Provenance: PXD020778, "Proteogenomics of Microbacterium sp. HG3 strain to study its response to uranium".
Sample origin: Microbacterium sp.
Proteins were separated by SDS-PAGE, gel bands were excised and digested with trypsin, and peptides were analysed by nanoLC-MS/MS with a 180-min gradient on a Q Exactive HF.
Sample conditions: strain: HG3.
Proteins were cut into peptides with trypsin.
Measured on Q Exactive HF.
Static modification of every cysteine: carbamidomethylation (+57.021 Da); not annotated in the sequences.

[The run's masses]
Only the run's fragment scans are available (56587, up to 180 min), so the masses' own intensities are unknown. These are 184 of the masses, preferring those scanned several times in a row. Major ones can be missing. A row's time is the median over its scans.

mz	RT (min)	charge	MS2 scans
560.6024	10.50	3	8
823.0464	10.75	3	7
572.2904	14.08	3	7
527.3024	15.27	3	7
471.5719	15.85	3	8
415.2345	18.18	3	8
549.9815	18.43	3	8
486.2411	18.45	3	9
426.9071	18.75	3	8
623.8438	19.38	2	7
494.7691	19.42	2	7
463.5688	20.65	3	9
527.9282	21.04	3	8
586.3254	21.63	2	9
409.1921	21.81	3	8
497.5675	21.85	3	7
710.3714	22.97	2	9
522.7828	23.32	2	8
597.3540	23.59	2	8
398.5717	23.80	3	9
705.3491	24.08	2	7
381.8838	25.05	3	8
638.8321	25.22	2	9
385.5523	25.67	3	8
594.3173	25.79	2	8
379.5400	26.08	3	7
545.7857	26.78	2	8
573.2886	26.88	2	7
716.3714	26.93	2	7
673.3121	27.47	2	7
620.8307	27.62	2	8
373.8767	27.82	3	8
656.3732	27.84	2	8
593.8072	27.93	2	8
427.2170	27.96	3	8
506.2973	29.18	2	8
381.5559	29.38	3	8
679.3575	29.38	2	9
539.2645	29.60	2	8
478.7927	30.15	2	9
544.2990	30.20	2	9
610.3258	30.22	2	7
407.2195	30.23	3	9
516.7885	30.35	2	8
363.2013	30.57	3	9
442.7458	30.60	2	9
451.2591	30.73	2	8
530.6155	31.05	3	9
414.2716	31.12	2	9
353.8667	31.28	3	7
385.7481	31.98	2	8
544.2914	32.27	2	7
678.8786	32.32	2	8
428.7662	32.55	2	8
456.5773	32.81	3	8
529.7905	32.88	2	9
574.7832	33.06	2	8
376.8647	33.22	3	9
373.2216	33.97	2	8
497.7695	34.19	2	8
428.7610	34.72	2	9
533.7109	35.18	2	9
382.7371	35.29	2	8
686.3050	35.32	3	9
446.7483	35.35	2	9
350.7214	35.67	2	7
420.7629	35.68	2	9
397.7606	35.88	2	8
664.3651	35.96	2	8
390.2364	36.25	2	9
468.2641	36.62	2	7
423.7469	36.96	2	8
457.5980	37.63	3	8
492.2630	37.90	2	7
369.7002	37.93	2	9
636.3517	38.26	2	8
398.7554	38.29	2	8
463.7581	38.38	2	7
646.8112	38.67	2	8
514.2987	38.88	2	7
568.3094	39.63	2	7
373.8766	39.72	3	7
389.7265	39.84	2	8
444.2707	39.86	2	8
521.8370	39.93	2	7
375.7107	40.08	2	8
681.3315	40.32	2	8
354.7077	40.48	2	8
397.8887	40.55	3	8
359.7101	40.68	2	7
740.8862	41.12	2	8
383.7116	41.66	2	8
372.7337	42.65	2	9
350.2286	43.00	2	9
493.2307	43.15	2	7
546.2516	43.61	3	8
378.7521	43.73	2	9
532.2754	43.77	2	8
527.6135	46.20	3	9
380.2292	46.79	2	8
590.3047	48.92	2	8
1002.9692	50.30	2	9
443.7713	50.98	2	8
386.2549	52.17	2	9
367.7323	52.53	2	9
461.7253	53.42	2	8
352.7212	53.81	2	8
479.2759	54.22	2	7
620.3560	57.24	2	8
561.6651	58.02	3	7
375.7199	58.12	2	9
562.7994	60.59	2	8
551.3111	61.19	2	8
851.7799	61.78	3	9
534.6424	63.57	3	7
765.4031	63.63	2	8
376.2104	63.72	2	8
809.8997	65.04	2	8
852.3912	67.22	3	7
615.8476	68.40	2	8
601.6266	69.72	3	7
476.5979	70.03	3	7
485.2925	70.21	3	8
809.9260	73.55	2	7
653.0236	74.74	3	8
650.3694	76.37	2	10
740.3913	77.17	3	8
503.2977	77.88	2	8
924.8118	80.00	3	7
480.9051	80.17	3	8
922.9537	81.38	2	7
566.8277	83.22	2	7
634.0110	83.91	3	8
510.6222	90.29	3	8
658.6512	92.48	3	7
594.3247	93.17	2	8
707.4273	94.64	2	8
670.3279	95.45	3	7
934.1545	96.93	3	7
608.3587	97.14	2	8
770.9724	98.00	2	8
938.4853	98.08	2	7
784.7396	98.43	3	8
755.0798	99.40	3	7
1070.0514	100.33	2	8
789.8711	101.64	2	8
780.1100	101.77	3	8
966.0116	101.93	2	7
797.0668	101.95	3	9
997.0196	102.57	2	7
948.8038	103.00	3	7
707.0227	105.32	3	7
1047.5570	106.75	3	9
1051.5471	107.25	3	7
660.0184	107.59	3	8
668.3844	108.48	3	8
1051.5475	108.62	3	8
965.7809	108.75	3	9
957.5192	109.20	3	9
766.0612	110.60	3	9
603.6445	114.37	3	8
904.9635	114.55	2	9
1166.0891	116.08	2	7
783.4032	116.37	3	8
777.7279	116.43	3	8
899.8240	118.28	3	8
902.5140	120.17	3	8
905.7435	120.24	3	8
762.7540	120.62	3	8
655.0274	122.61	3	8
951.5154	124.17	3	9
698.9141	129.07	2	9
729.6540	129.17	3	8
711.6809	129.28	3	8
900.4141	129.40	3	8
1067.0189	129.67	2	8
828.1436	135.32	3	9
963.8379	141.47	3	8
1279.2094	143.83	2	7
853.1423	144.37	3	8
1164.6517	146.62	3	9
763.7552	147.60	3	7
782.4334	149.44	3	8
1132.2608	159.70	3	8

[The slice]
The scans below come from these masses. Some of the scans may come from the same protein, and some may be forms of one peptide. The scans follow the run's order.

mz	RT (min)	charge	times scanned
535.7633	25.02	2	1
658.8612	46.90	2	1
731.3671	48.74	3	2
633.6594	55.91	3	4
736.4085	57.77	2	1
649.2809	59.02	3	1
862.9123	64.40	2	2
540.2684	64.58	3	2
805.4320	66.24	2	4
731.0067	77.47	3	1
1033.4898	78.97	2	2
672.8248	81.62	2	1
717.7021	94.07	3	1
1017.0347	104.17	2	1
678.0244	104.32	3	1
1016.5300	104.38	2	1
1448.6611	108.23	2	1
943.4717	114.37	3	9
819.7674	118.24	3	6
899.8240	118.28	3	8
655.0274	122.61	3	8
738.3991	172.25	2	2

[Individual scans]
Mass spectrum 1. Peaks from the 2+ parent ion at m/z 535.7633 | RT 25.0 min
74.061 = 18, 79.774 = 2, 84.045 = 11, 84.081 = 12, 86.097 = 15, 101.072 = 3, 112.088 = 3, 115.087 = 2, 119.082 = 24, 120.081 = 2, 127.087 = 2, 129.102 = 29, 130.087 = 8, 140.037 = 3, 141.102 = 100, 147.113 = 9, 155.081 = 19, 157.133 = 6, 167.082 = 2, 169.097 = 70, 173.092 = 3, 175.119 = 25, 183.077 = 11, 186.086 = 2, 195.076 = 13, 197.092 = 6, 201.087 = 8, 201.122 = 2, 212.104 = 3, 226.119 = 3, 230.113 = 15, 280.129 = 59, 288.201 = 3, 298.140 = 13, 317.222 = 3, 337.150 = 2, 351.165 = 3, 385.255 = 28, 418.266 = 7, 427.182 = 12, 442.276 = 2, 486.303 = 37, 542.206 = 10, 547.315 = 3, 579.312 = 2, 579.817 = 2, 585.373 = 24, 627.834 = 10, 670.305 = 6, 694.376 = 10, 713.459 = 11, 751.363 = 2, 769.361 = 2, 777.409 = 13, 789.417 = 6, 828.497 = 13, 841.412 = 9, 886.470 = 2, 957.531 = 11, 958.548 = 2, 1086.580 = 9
Assignments: {"74.061": "a1", "84.045": "imm. E-H2O", "84.081": "imm. K-NH3", "86.097": "imm. L/I", "101.072": "imm. Q", "120.081": "imm. F", "129.102": "y1-H2O", "130.087": "y1-NH3", "147.113": "y1", "201.122": "y4-NH3 2+", "212.104": "b2-H2O", "230.113": "b2", "317.222": "y3", "418.266": "y4", "694.376": "y6", "777.409": "y7-CH4SO", "841.412": "y7"}
ID: TQM(ox)FETGIK
Confidence in the match: fairly high, 90%

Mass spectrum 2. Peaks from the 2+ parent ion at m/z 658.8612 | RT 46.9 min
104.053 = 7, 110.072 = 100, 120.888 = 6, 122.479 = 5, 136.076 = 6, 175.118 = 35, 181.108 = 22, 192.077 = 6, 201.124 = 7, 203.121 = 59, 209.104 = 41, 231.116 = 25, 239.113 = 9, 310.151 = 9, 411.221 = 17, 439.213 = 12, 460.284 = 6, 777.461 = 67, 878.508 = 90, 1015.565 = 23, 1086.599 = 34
Assignments: {"104.053": "imm. M", "110.072": "imm. H", "175.118": "y1", "181.108": "int AH-CO", "203.121": "a2", "209.104": "int AH", "231.116": "b2", "239.113": "int HT", "310.151": "int AHT", "439.213": "b4", "460.284": "y4", "777.461": "y7", "878.508": "y8", "1015.565": "y9", "1086.599": "y10"}
ID: MVAHTGFLLTAR
Confidence in the match: fairly high, 95%
Alternative assignments: MVAHTGFLITAR [very low, 5%]

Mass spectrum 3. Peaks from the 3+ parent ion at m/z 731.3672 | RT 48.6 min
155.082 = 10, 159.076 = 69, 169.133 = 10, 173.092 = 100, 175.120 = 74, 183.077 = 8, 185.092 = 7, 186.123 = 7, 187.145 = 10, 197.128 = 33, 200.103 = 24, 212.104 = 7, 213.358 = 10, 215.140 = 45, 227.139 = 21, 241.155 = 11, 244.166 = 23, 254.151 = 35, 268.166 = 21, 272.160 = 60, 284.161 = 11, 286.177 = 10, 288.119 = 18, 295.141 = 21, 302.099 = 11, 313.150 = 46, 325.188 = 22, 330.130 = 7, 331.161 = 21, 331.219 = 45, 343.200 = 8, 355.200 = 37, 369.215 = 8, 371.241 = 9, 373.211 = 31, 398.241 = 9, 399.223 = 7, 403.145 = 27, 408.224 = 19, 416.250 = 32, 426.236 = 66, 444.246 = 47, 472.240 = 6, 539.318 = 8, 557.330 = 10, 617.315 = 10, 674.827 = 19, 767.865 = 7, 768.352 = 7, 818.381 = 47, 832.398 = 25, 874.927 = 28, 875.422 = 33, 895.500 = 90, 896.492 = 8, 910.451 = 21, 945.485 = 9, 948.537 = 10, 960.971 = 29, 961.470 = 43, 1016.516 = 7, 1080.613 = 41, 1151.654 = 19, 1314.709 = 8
Assignments: {"155.082": "int TA-H2O", "159.076": "b2", "173.092": "int TA", "175.120": "y1", "187.145": "int IT-CO", "197.128": "int IT-H2O", "215.140": "int IT", "244.166": "a3", "254.151": "b3-H2O", "268.166": "int ITA-H2O", "272.160": "b3", "286.177": "int ITA", "288.119": "int TAD", "302.099": "int ADD", "331.219": "y2", "343.200": "int GITA", "355.200": "b4-H2O", "373.211": "b4", "403.145": "int TADD", "416.250": "a5", "426.236": "b5-H2O", "444.246": "b5", "539.318": "b6-H2O", "557.330": "b6", "617.315": "y12 2+", "674.827": "y13 2+", "767.865": "y15 2+", "818.381": "y16 2+", "832.398": "y8-NH3", "874.927": "y17 2+", "875.422": "y17 2+ isotope", "910.451": "y18 2+", "945.485": "y9-NH3", "960.971": "y19 2+", "961.470": "y19 2+ isotope", "1016.516": "y10-NH3"}
ID: TGITAITADDEAALGGTSSERR
Confidence in the match: fairly high, 90%

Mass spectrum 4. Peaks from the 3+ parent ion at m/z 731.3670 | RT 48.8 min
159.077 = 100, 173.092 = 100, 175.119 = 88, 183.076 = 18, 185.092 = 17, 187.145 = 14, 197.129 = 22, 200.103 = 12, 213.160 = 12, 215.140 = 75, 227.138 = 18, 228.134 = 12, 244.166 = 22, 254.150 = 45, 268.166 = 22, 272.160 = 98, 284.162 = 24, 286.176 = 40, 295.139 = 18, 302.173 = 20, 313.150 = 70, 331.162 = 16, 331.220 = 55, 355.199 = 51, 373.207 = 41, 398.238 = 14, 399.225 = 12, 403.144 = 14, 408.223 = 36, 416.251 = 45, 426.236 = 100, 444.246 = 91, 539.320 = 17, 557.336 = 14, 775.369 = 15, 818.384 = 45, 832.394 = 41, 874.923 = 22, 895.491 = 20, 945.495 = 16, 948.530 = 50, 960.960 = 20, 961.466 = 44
Same precursor as scan 3 and at about the same time. The peaks in common include that scan's b3, b4, b5, y1, y2, y16 2+, y17 2+ and y19 2+.
Assignments: {"159.077": "b2", "173.092": "int TA", "175.119": "y1", "187.145": "int IT-CO", "197.129": "int IT-H2O", "215.140": "int IT", "228.134": "int LGG", "244.166": "a3", "254.150": "b3-H2O", "268.166": "int ITA-H2O", "272.160": "b3", "286.176": "int ITA", "331.220": "y2", "355.199": "b4-H2O", "373.207": "b4", "403.144": "int TADD", "416.251": "a5", "426.236": "b5-H2O", "444.246": "b5", "539.320": "b6-H2O", "775.369": "y7-NH3", "818.384": "y16 2+", "832.394": "y8-NH3", "874.923": "y17 2+", "960.960": "y19 2+", "961.466": "y19 2+ isotope"}
ID: TGITAITADDEAALGGTSSERR
Confidence in the match: fairly high, 90%

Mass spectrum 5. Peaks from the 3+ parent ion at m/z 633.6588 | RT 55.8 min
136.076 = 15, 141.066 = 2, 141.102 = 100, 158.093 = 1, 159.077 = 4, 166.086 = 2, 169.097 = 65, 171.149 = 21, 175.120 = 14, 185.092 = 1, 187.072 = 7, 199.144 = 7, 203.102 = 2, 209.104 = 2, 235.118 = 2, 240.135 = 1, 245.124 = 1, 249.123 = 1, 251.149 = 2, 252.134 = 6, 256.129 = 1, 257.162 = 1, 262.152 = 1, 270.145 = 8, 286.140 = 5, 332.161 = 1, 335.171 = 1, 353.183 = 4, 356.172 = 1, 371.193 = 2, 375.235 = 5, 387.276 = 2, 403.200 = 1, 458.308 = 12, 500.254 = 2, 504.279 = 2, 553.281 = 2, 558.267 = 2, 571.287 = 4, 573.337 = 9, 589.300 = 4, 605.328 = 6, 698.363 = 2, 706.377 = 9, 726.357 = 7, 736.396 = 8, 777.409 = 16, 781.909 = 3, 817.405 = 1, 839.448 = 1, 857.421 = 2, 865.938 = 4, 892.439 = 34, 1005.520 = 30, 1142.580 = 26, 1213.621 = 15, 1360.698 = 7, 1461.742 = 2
Assignments: {"141.102": "a2", "158.093": "y1-NH3", "159.077": "int DA-CO", "169.097": "b2", "175.120": "y1", "185.092": "int TT-H2O", "187.072": "int DA", "203.102": "int TT", "209.104": "int AH", "240.135": "int APA", "245.124": "y2-NH3", "249.123": "int TF", "251.149": "int HL", "252.134": "int PAT-H2O", "262.152": "y2", "270.145": "int PAT", "356.172": "int FAH", "371.193": "int PATT", "375.235": "y3", "504.279": "y4", "589.300": "int PATTFA", "605.328": "y5", "706.377": "y6", "777.409": "y7", "781.909": "y14 2+", "817.405": "y15 2+", "857.421": "y16-NH3 2+", "865.938": "y16 2+", "892.439": "y8", "1005.520": "y9", "1142.580": "y10", "1213.621": "y11", "1360.698": "y12", "1461.742": "y13"}
ID: PAPATTFAHLDATTELSR
Confidence in the match: high, 99%

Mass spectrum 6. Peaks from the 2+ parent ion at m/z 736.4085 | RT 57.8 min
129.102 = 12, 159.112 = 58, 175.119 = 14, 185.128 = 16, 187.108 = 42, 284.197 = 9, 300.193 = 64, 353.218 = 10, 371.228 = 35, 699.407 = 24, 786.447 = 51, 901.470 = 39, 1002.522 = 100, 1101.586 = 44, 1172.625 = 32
Assignments: {"159.112": "a2", "175.119": "y1", "185.128": "int LA", "187.108": "b2", "284.197": "int VLA", "300.193": "b3", "353.218": "b4-H2O", "371.228": "b4", "699.407": "y6", "786.447": "y7", "901.470": "y8", "1002.522": "y9", "1101.586": "y10", "1172.625": "y11"}
ID: SVLAVTDSPQVLSR
Confidence in the match: high, 99%

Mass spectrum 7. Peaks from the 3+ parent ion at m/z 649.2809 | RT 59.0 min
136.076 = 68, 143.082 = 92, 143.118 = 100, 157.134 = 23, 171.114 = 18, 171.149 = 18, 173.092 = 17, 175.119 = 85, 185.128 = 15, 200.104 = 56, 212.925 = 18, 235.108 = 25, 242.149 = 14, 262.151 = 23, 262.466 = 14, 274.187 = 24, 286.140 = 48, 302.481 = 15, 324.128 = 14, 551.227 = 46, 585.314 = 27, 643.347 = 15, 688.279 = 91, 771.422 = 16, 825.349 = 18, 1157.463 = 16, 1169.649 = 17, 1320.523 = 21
Assignments: none made
ID: no peptide assigned

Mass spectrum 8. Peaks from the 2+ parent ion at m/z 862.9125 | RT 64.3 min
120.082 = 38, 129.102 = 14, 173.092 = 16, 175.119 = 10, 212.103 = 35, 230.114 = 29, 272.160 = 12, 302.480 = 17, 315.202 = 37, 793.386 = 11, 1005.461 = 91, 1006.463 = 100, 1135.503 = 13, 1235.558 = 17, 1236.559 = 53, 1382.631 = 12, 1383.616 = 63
Assignments: {"120.082": "imm. F", "173.092": "b2", "175.119": "y1", "212.103": "b3-H2O", "230.114": "b3", "272.160": "int TGL", "793.386": "y7", "1005.461": "y9", "1006.463": "y9 isotope", "1235.558": "y11", "1382.631": "y12"}
ID: ATGLFTEPDASETMVR
Confidence in the match: fairly high, 90%

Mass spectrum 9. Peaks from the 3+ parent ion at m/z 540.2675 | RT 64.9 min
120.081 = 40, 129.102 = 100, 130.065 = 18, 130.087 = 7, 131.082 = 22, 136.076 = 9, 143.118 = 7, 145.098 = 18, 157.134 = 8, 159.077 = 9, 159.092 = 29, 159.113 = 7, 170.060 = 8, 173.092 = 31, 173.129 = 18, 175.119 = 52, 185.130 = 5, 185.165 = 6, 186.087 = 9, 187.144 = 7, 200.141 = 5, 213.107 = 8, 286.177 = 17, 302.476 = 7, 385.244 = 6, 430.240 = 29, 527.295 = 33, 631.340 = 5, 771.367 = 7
Assignments: {"120.081": "imm. F", "131.082": "int GT-CO", "145.098": "a2", "157.134": "int AL-CO", "159.077": "int GT", "173.092": "b2", "175.119": "y1", "185.130": "int AL", "186.087": "int GQ", "286.177": "b3", "385.244": "b4", "430.240": "y4", "527.295": "y5", "771.367": "y7"}
ID: TALVFGQMDEPPGTR
Confidence in the match: high, 99%

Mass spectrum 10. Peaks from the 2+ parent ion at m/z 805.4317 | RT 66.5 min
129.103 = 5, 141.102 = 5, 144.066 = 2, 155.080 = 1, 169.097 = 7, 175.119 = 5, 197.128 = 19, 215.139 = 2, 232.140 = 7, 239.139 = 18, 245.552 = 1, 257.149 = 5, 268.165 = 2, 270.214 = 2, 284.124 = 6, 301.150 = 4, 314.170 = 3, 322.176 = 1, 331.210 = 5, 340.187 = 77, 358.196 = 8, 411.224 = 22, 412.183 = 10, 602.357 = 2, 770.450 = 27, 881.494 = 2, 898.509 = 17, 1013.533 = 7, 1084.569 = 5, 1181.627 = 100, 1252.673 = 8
Assignments: {"141.102": "int AP-CO", "144.066": "b1", "169.097": "int AP", "175.119": "y1", "197.128": "int LT-H2O", "215.139": "int LT", "232.140": "y2", "239.139": "b2-H2O", "257.149": "b2", "284.124": "int PAD", "331.210": "y3", "340.187": "b3-H2O", "358.196": "b3", "411.224": "b4-H2O", "412.183": "int PADQ", "602.357": "y6", "770.450": "y8", "881.494": "y9-NH3", "898.509": "y9", "1013.533": "y10", "1084.569": "y11", "1181.627": "y12", "1252.673": "y13"}
ID: (ac)-TLTAPADQPATAVVGR
Confidence in the match: high, 99%

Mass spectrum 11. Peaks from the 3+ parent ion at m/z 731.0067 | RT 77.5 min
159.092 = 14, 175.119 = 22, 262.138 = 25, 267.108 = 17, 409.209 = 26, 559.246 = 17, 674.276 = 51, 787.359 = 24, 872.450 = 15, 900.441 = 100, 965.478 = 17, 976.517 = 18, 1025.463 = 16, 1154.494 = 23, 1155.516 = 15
Assignments: {"262.138": "y2", "267.108": "int HE", "409.209": "y3", "559.246": "b5", "674.276": "b6", "787.359": "b7", "872.450": "a8", "900.441": "b8", "1025.463": "y9", "1154.494": "y10"}
ID: TREGN(deam)DLIHEMEEAGVFDK
Confidence in the match: fairly high, 85%
Alternative assignments: none of these [very low, 15%]

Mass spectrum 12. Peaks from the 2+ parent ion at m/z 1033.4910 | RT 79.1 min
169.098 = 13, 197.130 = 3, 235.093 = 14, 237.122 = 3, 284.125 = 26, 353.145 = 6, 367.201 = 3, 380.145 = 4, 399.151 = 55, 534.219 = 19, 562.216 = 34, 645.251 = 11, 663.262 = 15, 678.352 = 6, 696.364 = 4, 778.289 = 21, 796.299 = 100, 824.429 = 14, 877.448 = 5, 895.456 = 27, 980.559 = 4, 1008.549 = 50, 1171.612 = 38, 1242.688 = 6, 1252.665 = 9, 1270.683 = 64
Assignments: {"169.098": "int PA", "197.130": "int VP", "235.093": "y2", "284.125": "int PAD", "380.145": "y3-H2O", "399.151": "int PADD", "562.216": "int PADDY", "663.262": "int PADDYT", "678.352": "b7-H2O", "696.364": "b7", "778.289": "y7-H2O", "796.299": "y7", "824.429": "b8", "877.448": "b9-H2O", "895.456": "b9", "980.559": "a10", "1008.549": "b10", "1171.612": "b11", "1242.688": "a12", "1252.665": "b12-H2O", "1270.683": "b12"}
ID: GHSITSLQAIYVPADDYTD
Confidence in the match: fairly high, 90%

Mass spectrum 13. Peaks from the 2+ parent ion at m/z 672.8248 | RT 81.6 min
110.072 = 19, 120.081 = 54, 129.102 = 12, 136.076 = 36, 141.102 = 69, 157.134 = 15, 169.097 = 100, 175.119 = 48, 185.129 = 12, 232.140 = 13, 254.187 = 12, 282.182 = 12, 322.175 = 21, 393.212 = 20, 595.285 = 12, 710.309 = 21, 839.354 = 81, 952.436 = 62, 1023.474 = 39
Assignments: {"136.076": "imm. Y", "141.102": "int PA-CO", "157.134": "int AI-CO", "169.097": "int PA", "175.119": "y1", "185.129": "int AI", "232.140": "y2", "282.182": "int IPA", "322.175": "b3", "393.212": "b4", "595.285": "y5", "710.309": "y6", "839.354": "y7", "952.436": "y8", "1023.474": "y9"}
ID: (pyro)-QIPAIEDEYAGR
Confidence in the match: high, 99%

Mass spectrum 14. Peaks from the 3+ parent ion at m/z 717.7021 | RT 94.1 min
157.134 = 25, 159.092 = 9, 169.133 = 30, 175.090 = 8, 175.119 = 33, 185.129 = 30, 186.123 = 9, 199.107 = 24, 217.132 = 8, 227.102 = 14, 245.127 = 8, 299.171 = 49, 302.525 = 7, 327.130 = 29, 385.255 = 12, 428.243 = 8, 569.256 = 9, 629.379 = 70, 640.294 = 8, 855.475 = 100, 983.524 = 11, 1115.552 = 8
Assignments: {"157.134": "a2", "175.119": "y1", "185.129": "b2", "199.107": "int PE-CO", "217.132": "int PF-CO", "227.102": "int PE", "245.127": "int PF", "299.171": "b3", "327.130": "int PND", "385.255": "y3", "428.243": "y7 2+", "569.256": "int PNDLE", "629.379": "y5", "640.294": "int PNDLEA", "855.475": "y7", "983.524": "y8"}
ID: ALNVPNDLEAMQPEPFPLR
Confidence in the match: fairly high, 90%

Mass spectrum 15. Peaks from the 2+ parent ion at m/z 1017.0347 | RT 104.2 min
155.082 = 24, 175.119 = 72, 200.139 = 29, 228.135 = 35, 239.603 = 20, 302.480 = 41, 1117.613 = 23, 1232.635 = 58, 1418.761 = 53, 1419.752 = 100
Assignments: {"175.119": "y1", "200.139": "a2", "228.135": "b2", "1117.613": "y11", "1232.635": "y12", "1418.761": "y14"}
ID: NLSAEVSVDVATVTTALGER picked at isotope +1
Confidence in the match: fairly high, 90%

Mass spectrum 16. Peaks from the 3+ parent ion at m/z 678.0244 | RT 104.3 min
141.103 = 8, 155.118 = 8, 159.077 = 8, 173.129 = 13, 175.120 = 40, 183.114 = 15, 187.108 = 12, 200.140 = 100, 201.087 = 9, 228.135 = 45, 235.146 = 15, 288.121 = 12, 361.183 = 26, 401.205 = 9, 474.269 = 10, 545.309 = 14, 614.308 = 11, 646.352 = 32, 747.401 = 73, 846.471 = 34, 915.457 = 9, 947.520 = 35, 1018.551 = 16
Assignments: {"159.077": "int SA", "175.120": "y1", "187.108": "int VS", "200.140": "a2", "201.087": "int AE", "228.135": "b2", "288.121": "int SAE", "361.183": "y3", "401.205": "int LSAE", "474.269": "y4", "545.309": "y5", "646.352": "y6", "747.401": "y7", "846.471": "y8", "947.520": "y9", "1018.551": "y10"}
ID: NLSAEVSVDVATVTTALGER
Confidence in the match: high, 99%

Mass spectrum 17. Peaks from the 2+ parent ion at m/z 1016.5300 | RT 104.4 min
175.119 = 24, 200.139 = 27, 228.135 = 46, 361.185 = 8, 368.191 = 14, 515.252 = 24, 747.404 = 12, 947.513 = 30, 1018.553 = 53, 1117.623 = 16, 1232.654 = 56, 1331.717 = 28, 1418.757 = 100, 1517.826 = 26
Same neutral mass as scan 16, in a different charge state and at about the same time. Shared peaks include scan 16's b2, y1, y3, y7, y9 and y10.
Assignments: {"175.119": "y1", "200.139": "a2", "228.135": "b2", "361.185": "y3", "368.191": "b4-H2O", "515.252": "b5", "747.404": "y7", "947.513": "y9", "1018.553": "y10", "1117.623": "y11", "1232.654": "y12", "1331.717": "y13", "1418.757": "y14", "1517.826": "y15"}
ID: NLSAEVSVDVATVTTALGER
Confidence in the match: high, 99%

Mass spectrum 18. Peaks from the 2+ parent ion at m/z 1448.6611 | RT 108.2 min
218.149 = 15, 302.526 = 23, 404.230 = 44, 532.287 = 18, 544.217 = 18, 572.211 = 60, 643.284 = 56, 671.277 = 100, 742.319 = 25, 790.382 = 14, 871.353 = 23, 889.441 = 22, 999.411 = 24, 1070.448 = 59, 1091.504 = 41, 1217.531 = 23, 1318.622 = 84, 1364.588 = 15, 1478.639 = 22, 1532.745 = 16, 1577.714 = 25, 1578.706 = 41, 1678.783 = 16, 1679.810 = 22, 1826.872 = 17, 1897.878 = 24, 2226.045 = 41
Assignments: {"218.149": "y2", "404.230": "y3", "532.287": "y4", "544.217": "a5", "572.211": "b5", "643.284": "a6", "671.277": "b6", "742.319": "b7", "790.382": "y6", "871.353": "b8", "889.441": "y7", "999.411": "b9", "1070.448": "b10", "1091.504": "y9", "1217.531": "b11", "1318.622": "y12", "1364.588": "b12", "1532.745": "y14", "1578.706": "b14", "1679.810": "y15", "1826.872": "y16", "1897.878": "y17", "2226.045": "y20"}
ID: GDFDHVAEQAFFN(deam)VGGISDVEEQWAK
Confidence in the match: very low, 20%
Alternative assignments: GDFDHVAEQAFFNVGGISDVEEQWAK picked at isotope +1 [very low, 5%]; none of these [medium, 75%]

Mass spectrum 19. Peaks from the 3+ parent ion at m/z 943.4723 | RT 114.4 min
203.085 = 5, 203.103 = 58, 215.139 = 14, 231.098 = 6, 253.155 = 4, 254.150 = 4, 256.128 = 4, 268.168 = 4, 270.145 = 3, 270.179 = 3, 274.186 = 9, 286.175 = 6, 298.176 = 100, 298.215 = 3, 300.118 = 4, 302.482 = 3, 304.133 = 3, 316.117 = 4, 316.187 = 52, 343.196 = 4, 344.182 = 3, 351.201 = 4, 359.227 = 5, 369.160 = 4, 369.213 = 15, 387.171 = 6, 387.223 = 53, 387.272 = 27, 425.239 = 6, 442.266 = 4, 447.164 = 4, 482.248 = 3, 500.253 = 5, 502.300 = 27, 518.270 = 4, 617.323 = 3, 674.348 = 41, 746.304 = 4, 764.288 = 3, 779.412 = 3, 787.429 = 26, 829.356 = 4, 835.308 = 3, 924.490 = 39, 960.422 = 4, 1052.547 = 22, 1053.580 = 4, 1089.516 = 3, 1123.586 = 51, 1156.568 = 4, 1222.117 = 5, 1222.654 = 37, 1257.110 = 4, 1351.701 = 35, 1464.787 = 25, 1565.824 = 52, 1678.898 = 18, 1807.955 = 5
Assignments: {"203.085": "int AM", "203.103": "b2", "215.139": "int TI", "231.098": "int TE", "268.168": "int TIA-H2O", "274.186": "y2", "286.175": "int TIA", "298.176": "b3-H2O", "316.187": "b3", "344.182": "int TEI", "359.227": "a4", "369.213": "b4-H2O", "387.223": "b4", "387.272": "y3", "500.253": "b5-H2O", "502.300": "y4", "518.270": "b5", "617.323": "y5", "674.348": "y6", "787.429": "y7", "924.490": "y8", "1052.547": "y9", "1123.586": "y10", "1222.654": "y11", "1257.110": "y23 2+", "1351.701": "y12", "1464.787": "y13", "1565.824": "y14", "1678.898": "y15", "1807.955": "y16"}
ID: TTIAMGEESTEITLEVAQHLGDDLVR
Confidence in the match: high, 99%

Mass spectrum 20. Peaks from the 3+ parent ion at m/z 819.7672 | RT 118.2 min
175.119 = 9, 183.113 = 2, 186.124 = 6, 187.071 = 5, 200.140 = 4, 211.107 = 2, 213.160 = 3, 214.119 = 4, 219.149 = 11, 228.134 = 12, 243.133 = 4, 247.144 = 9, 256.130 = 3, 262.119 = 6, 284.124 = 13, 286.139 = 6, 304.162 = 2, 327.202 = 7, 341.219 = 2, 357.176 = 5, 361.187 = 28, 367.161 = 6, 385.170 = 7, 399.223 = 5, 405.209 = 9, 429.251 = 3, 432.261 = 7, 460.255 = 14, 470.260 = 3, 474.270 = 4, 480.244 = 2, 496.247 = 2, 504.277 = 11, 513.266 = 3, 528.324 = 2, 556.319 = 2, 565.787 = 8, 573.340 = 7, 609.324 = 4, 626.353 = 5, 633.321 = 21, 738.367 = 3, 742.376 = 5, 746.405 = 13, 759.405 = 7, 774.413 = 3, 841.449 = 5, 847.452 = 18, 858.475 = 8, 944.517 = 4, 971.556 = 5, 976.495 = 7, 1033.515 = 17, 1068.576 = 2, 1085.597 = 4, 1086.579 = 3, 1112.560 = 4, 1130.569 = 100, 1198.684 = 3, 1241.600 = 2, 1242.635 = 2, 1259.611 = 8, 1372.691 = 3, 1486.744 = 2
Assignments: {"175.119": "y1", "186.124": "int NV-CO", "187.071": "int GE", "200.140": "int LN-CO", "213.160": "int VI", "214.119": "int NV", "219.149": "a2", "228.134": "int LN", "243.133": "int LE", "247.144": "b2", "262.119": "int FN", "284.124": "int EPG", "286.139": "int GEV", "304.162": "y2", "327.202": "int NVI", "341.219": "int LNL", "357.176": "int NLE", "361.187": "b3", "385.170": "int PGET", "399.223": "int VIGE", "405.209": "y3", "432.261": "a4", "460.255": "b4", "470.260": "int LNLE", "474.270": "int FNVI", "504.277": "y4", "556.319": "b5-NH3", "565.787": "y10 2+", "573.340": "b5", "633.321": "y5", "742.376": "b7-NH3", "746.405": "y6", "759.405": "b7", "841.449": "b8-NH3", "847.452": "y7", "858.475": "b8", "971.556": "b9", "976.495": "y8", "1033.515": "y9", "1068.576": "b10-NH3", "1085.597": "b10", "1112.560": "y10-H2O", "1130.569": "y10", "1198.684": "b11", "1241.600": "y11-H2O", "1259.611": "y11", "1372.691": "y12", "1486.744": "y13"}
ID: VFNVIGEVLNLEPGETIEVTER
Confidence in the match: high, 99%

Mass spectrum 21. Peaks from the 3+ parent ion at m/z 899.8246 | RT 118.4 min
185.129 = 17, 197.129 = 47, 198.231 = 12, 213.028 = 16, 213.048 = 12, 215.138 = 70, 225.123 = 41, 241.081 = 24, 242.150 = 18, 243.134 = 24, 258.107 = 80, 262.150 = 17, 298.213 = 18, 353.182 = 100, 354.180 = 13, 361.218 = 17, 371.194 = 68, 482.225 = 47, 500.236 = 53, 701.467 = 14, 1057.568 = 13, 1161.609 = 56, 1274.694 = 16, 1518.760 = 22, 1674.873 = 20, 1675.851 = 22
Assignments: {"185.129": "int IA", "215.138": "a2", "225.123": "b2-H2O", "242.150": "int LQ", "243.134": "b2", "258.107": "int QE", "262.150": "y2", "298.213": "int IIA", "353.182": "b3-H2O", "361.218": "y3", "371.194": "b3", "482.225": "b4-H2O", "500.236": "b4", "701.467": "y6", "1161.609": "y10", "1274.694": "y11", "1518.760": "y13", "1674.873": "y15"}
ID: ELQEIIAILGVDELSEEDKIVVSR
Confidence in the match: fairly high, 90%

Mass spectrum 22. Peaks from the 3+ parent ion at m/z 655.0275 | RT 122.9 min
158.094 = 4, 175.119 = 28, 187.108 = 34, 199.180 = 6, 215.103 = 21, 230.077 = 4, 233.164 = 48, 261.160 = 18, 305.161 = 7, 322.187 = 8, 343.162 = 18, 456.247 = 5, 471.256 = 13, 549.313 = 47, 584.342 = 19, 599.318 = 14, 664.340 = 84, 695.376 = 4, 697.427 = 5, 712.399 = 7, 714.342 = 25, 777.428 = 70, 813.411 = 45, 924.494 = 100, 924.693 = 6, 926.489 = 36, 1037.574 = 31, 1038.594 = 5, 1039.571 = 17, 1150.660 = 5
Assignments: {"158.094": "y1-NH3", "175.119": "y1", "187.108": "a2", "215.103": "b2", "230.077": "int DN", "233.164": "int LF-CO", "261.160": "int LF", "305.161": "y2-NH3", "322.187": "y2", "343.162": "b3", "456.247": "int QDVL", "471.256": "b4", "549.313": "y4", "599.318": "b5", "664.340": "y5", "714.342": "b6", "777.428": "y6", "813.411": "b7", "924.494": "y7", "926.489": "b8", "1037.574": "y8", "1039.571": "b9", "1150.660": "y9"}
ID: DVQKQDVLLFIDNIFR
Confidence in the match: high, 99%

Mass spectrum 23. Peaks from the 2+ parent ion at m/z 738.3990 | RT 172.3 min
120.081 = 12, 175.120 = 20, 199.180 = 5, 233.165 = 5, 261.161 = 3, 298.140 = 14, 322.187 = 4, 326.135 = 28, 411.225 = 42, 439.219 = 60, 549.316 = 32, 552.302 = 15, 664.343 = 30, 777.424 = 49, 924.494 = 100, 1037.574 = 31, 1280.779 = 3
Relative to scan 22, this peptide measures about 487.28 Da lighter. Shared peaks include that scan's y1, y2, y4, y5, y6, y7 and y8. Shifted by that mass: that scan's b7 to 326.135 (b3 here), b8 to 439.219 (b4 here), b9 to 552.302 (b5 here).
Assignments: {"120.081": "imm. F", "175.120": "y1", "233.165": "int LF-CO", "261.161": "int LF", "298.140": "a3", "322.187": "y2", "326.135": "b3", "411.225": "a4", "439.219": "b4", "549.316": "y4", "552.302": "b5", "664.343": "y5", "777.424": "y6", "924.494": "y7", "1037.574": "y8"}
ID: (pyro)-QDVLLFIDNIFR
Confidence in the match: high, 99%

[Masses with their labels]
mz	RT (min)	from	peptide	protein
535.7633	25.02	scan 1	TQM(ox)FETGIK	atpD
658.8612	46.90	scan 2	MVAHTGFLLTAR	tRNA (Adenine-N1)-methyltransferase (A0ACD4BB60)
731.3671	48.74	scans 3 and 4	TGITAITADDEAALGGTSSERR	-
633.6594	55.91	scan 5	PAPATTFAHLDATTELSR	atpD
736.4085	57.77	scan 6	SVLAVTDSPQVLSR	-
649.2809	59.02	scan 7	unknown	-
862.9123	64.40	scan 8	ATGLFTEPDASETMVR	a variant or close relative of tRNA (Adenine-N1)-methyltransferase (A0ACD4BB60)
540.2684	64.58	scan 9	TALVFGQMDEPPGTR	atpD
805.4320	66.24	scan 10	(ac)-TLTAPADQPATAVVGR	atpD
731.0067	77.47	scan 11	TREGN(deam)DLIHEMEEAGVFDK	atpD
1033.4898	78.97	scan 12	GHSITSLQAIYVPADDYTD	atpD
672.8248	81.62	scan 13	(pyro)-QIPAIEDEYAGR	-
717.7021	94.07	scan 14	ALNVPNDLEAMQPEPFPLR	SGNH/GDSL hydrolase family protein (A0AAD3ZZT0)
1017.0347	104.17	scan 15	NLSAEVSVDVATVTTALGER picked at isotope +1	-
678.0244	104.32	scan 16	NLSAEVSVDVATVTTALGER	-
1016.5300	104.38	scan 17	NLSAEVSVDVATVTTALGER	-
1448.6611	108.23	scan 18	GDFDHVAEQAFFN(deam)VGGISDVEEQWAK (only a guess)	atpD, if the peptide is right
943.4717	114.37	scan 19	TTIAMGEESTEITLEVAQHLGDDLVR	atpD
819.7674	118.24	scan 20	VFNVIGEVLNLEPGETIEVTER	atpD
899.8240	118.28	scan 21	ELQEIIAILGVDELSEEDKIVVSR	atpD
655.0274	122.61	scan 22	DVQKQDVLLFIDNIFR	atpD
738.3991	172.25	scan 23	(pyro)-QDVLLFIDNIFR	atpD

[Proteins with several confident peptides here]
- Scans 1, 5, 9, 10, 11, 12, 19, 20, 21, 22 and 23: 11 peptides of F0F1 ATP synthase subunit beta (atpD, A0ACD4B2A3, Microbacterium maritypicum). These scans cover residues 2-17, 44-69, 104-125, 142-150, 202-235, 251-266, 307-343 and 389-412 of its 484 residues. Scan 18 may belong here too.
- Scans 2 and 8: 2 peptides of tRNA (Adenine-N1)-methyltransferase (NMQ05_09180, A0ACD4BB60, Microbacterium maritypicum) or of its close relatives.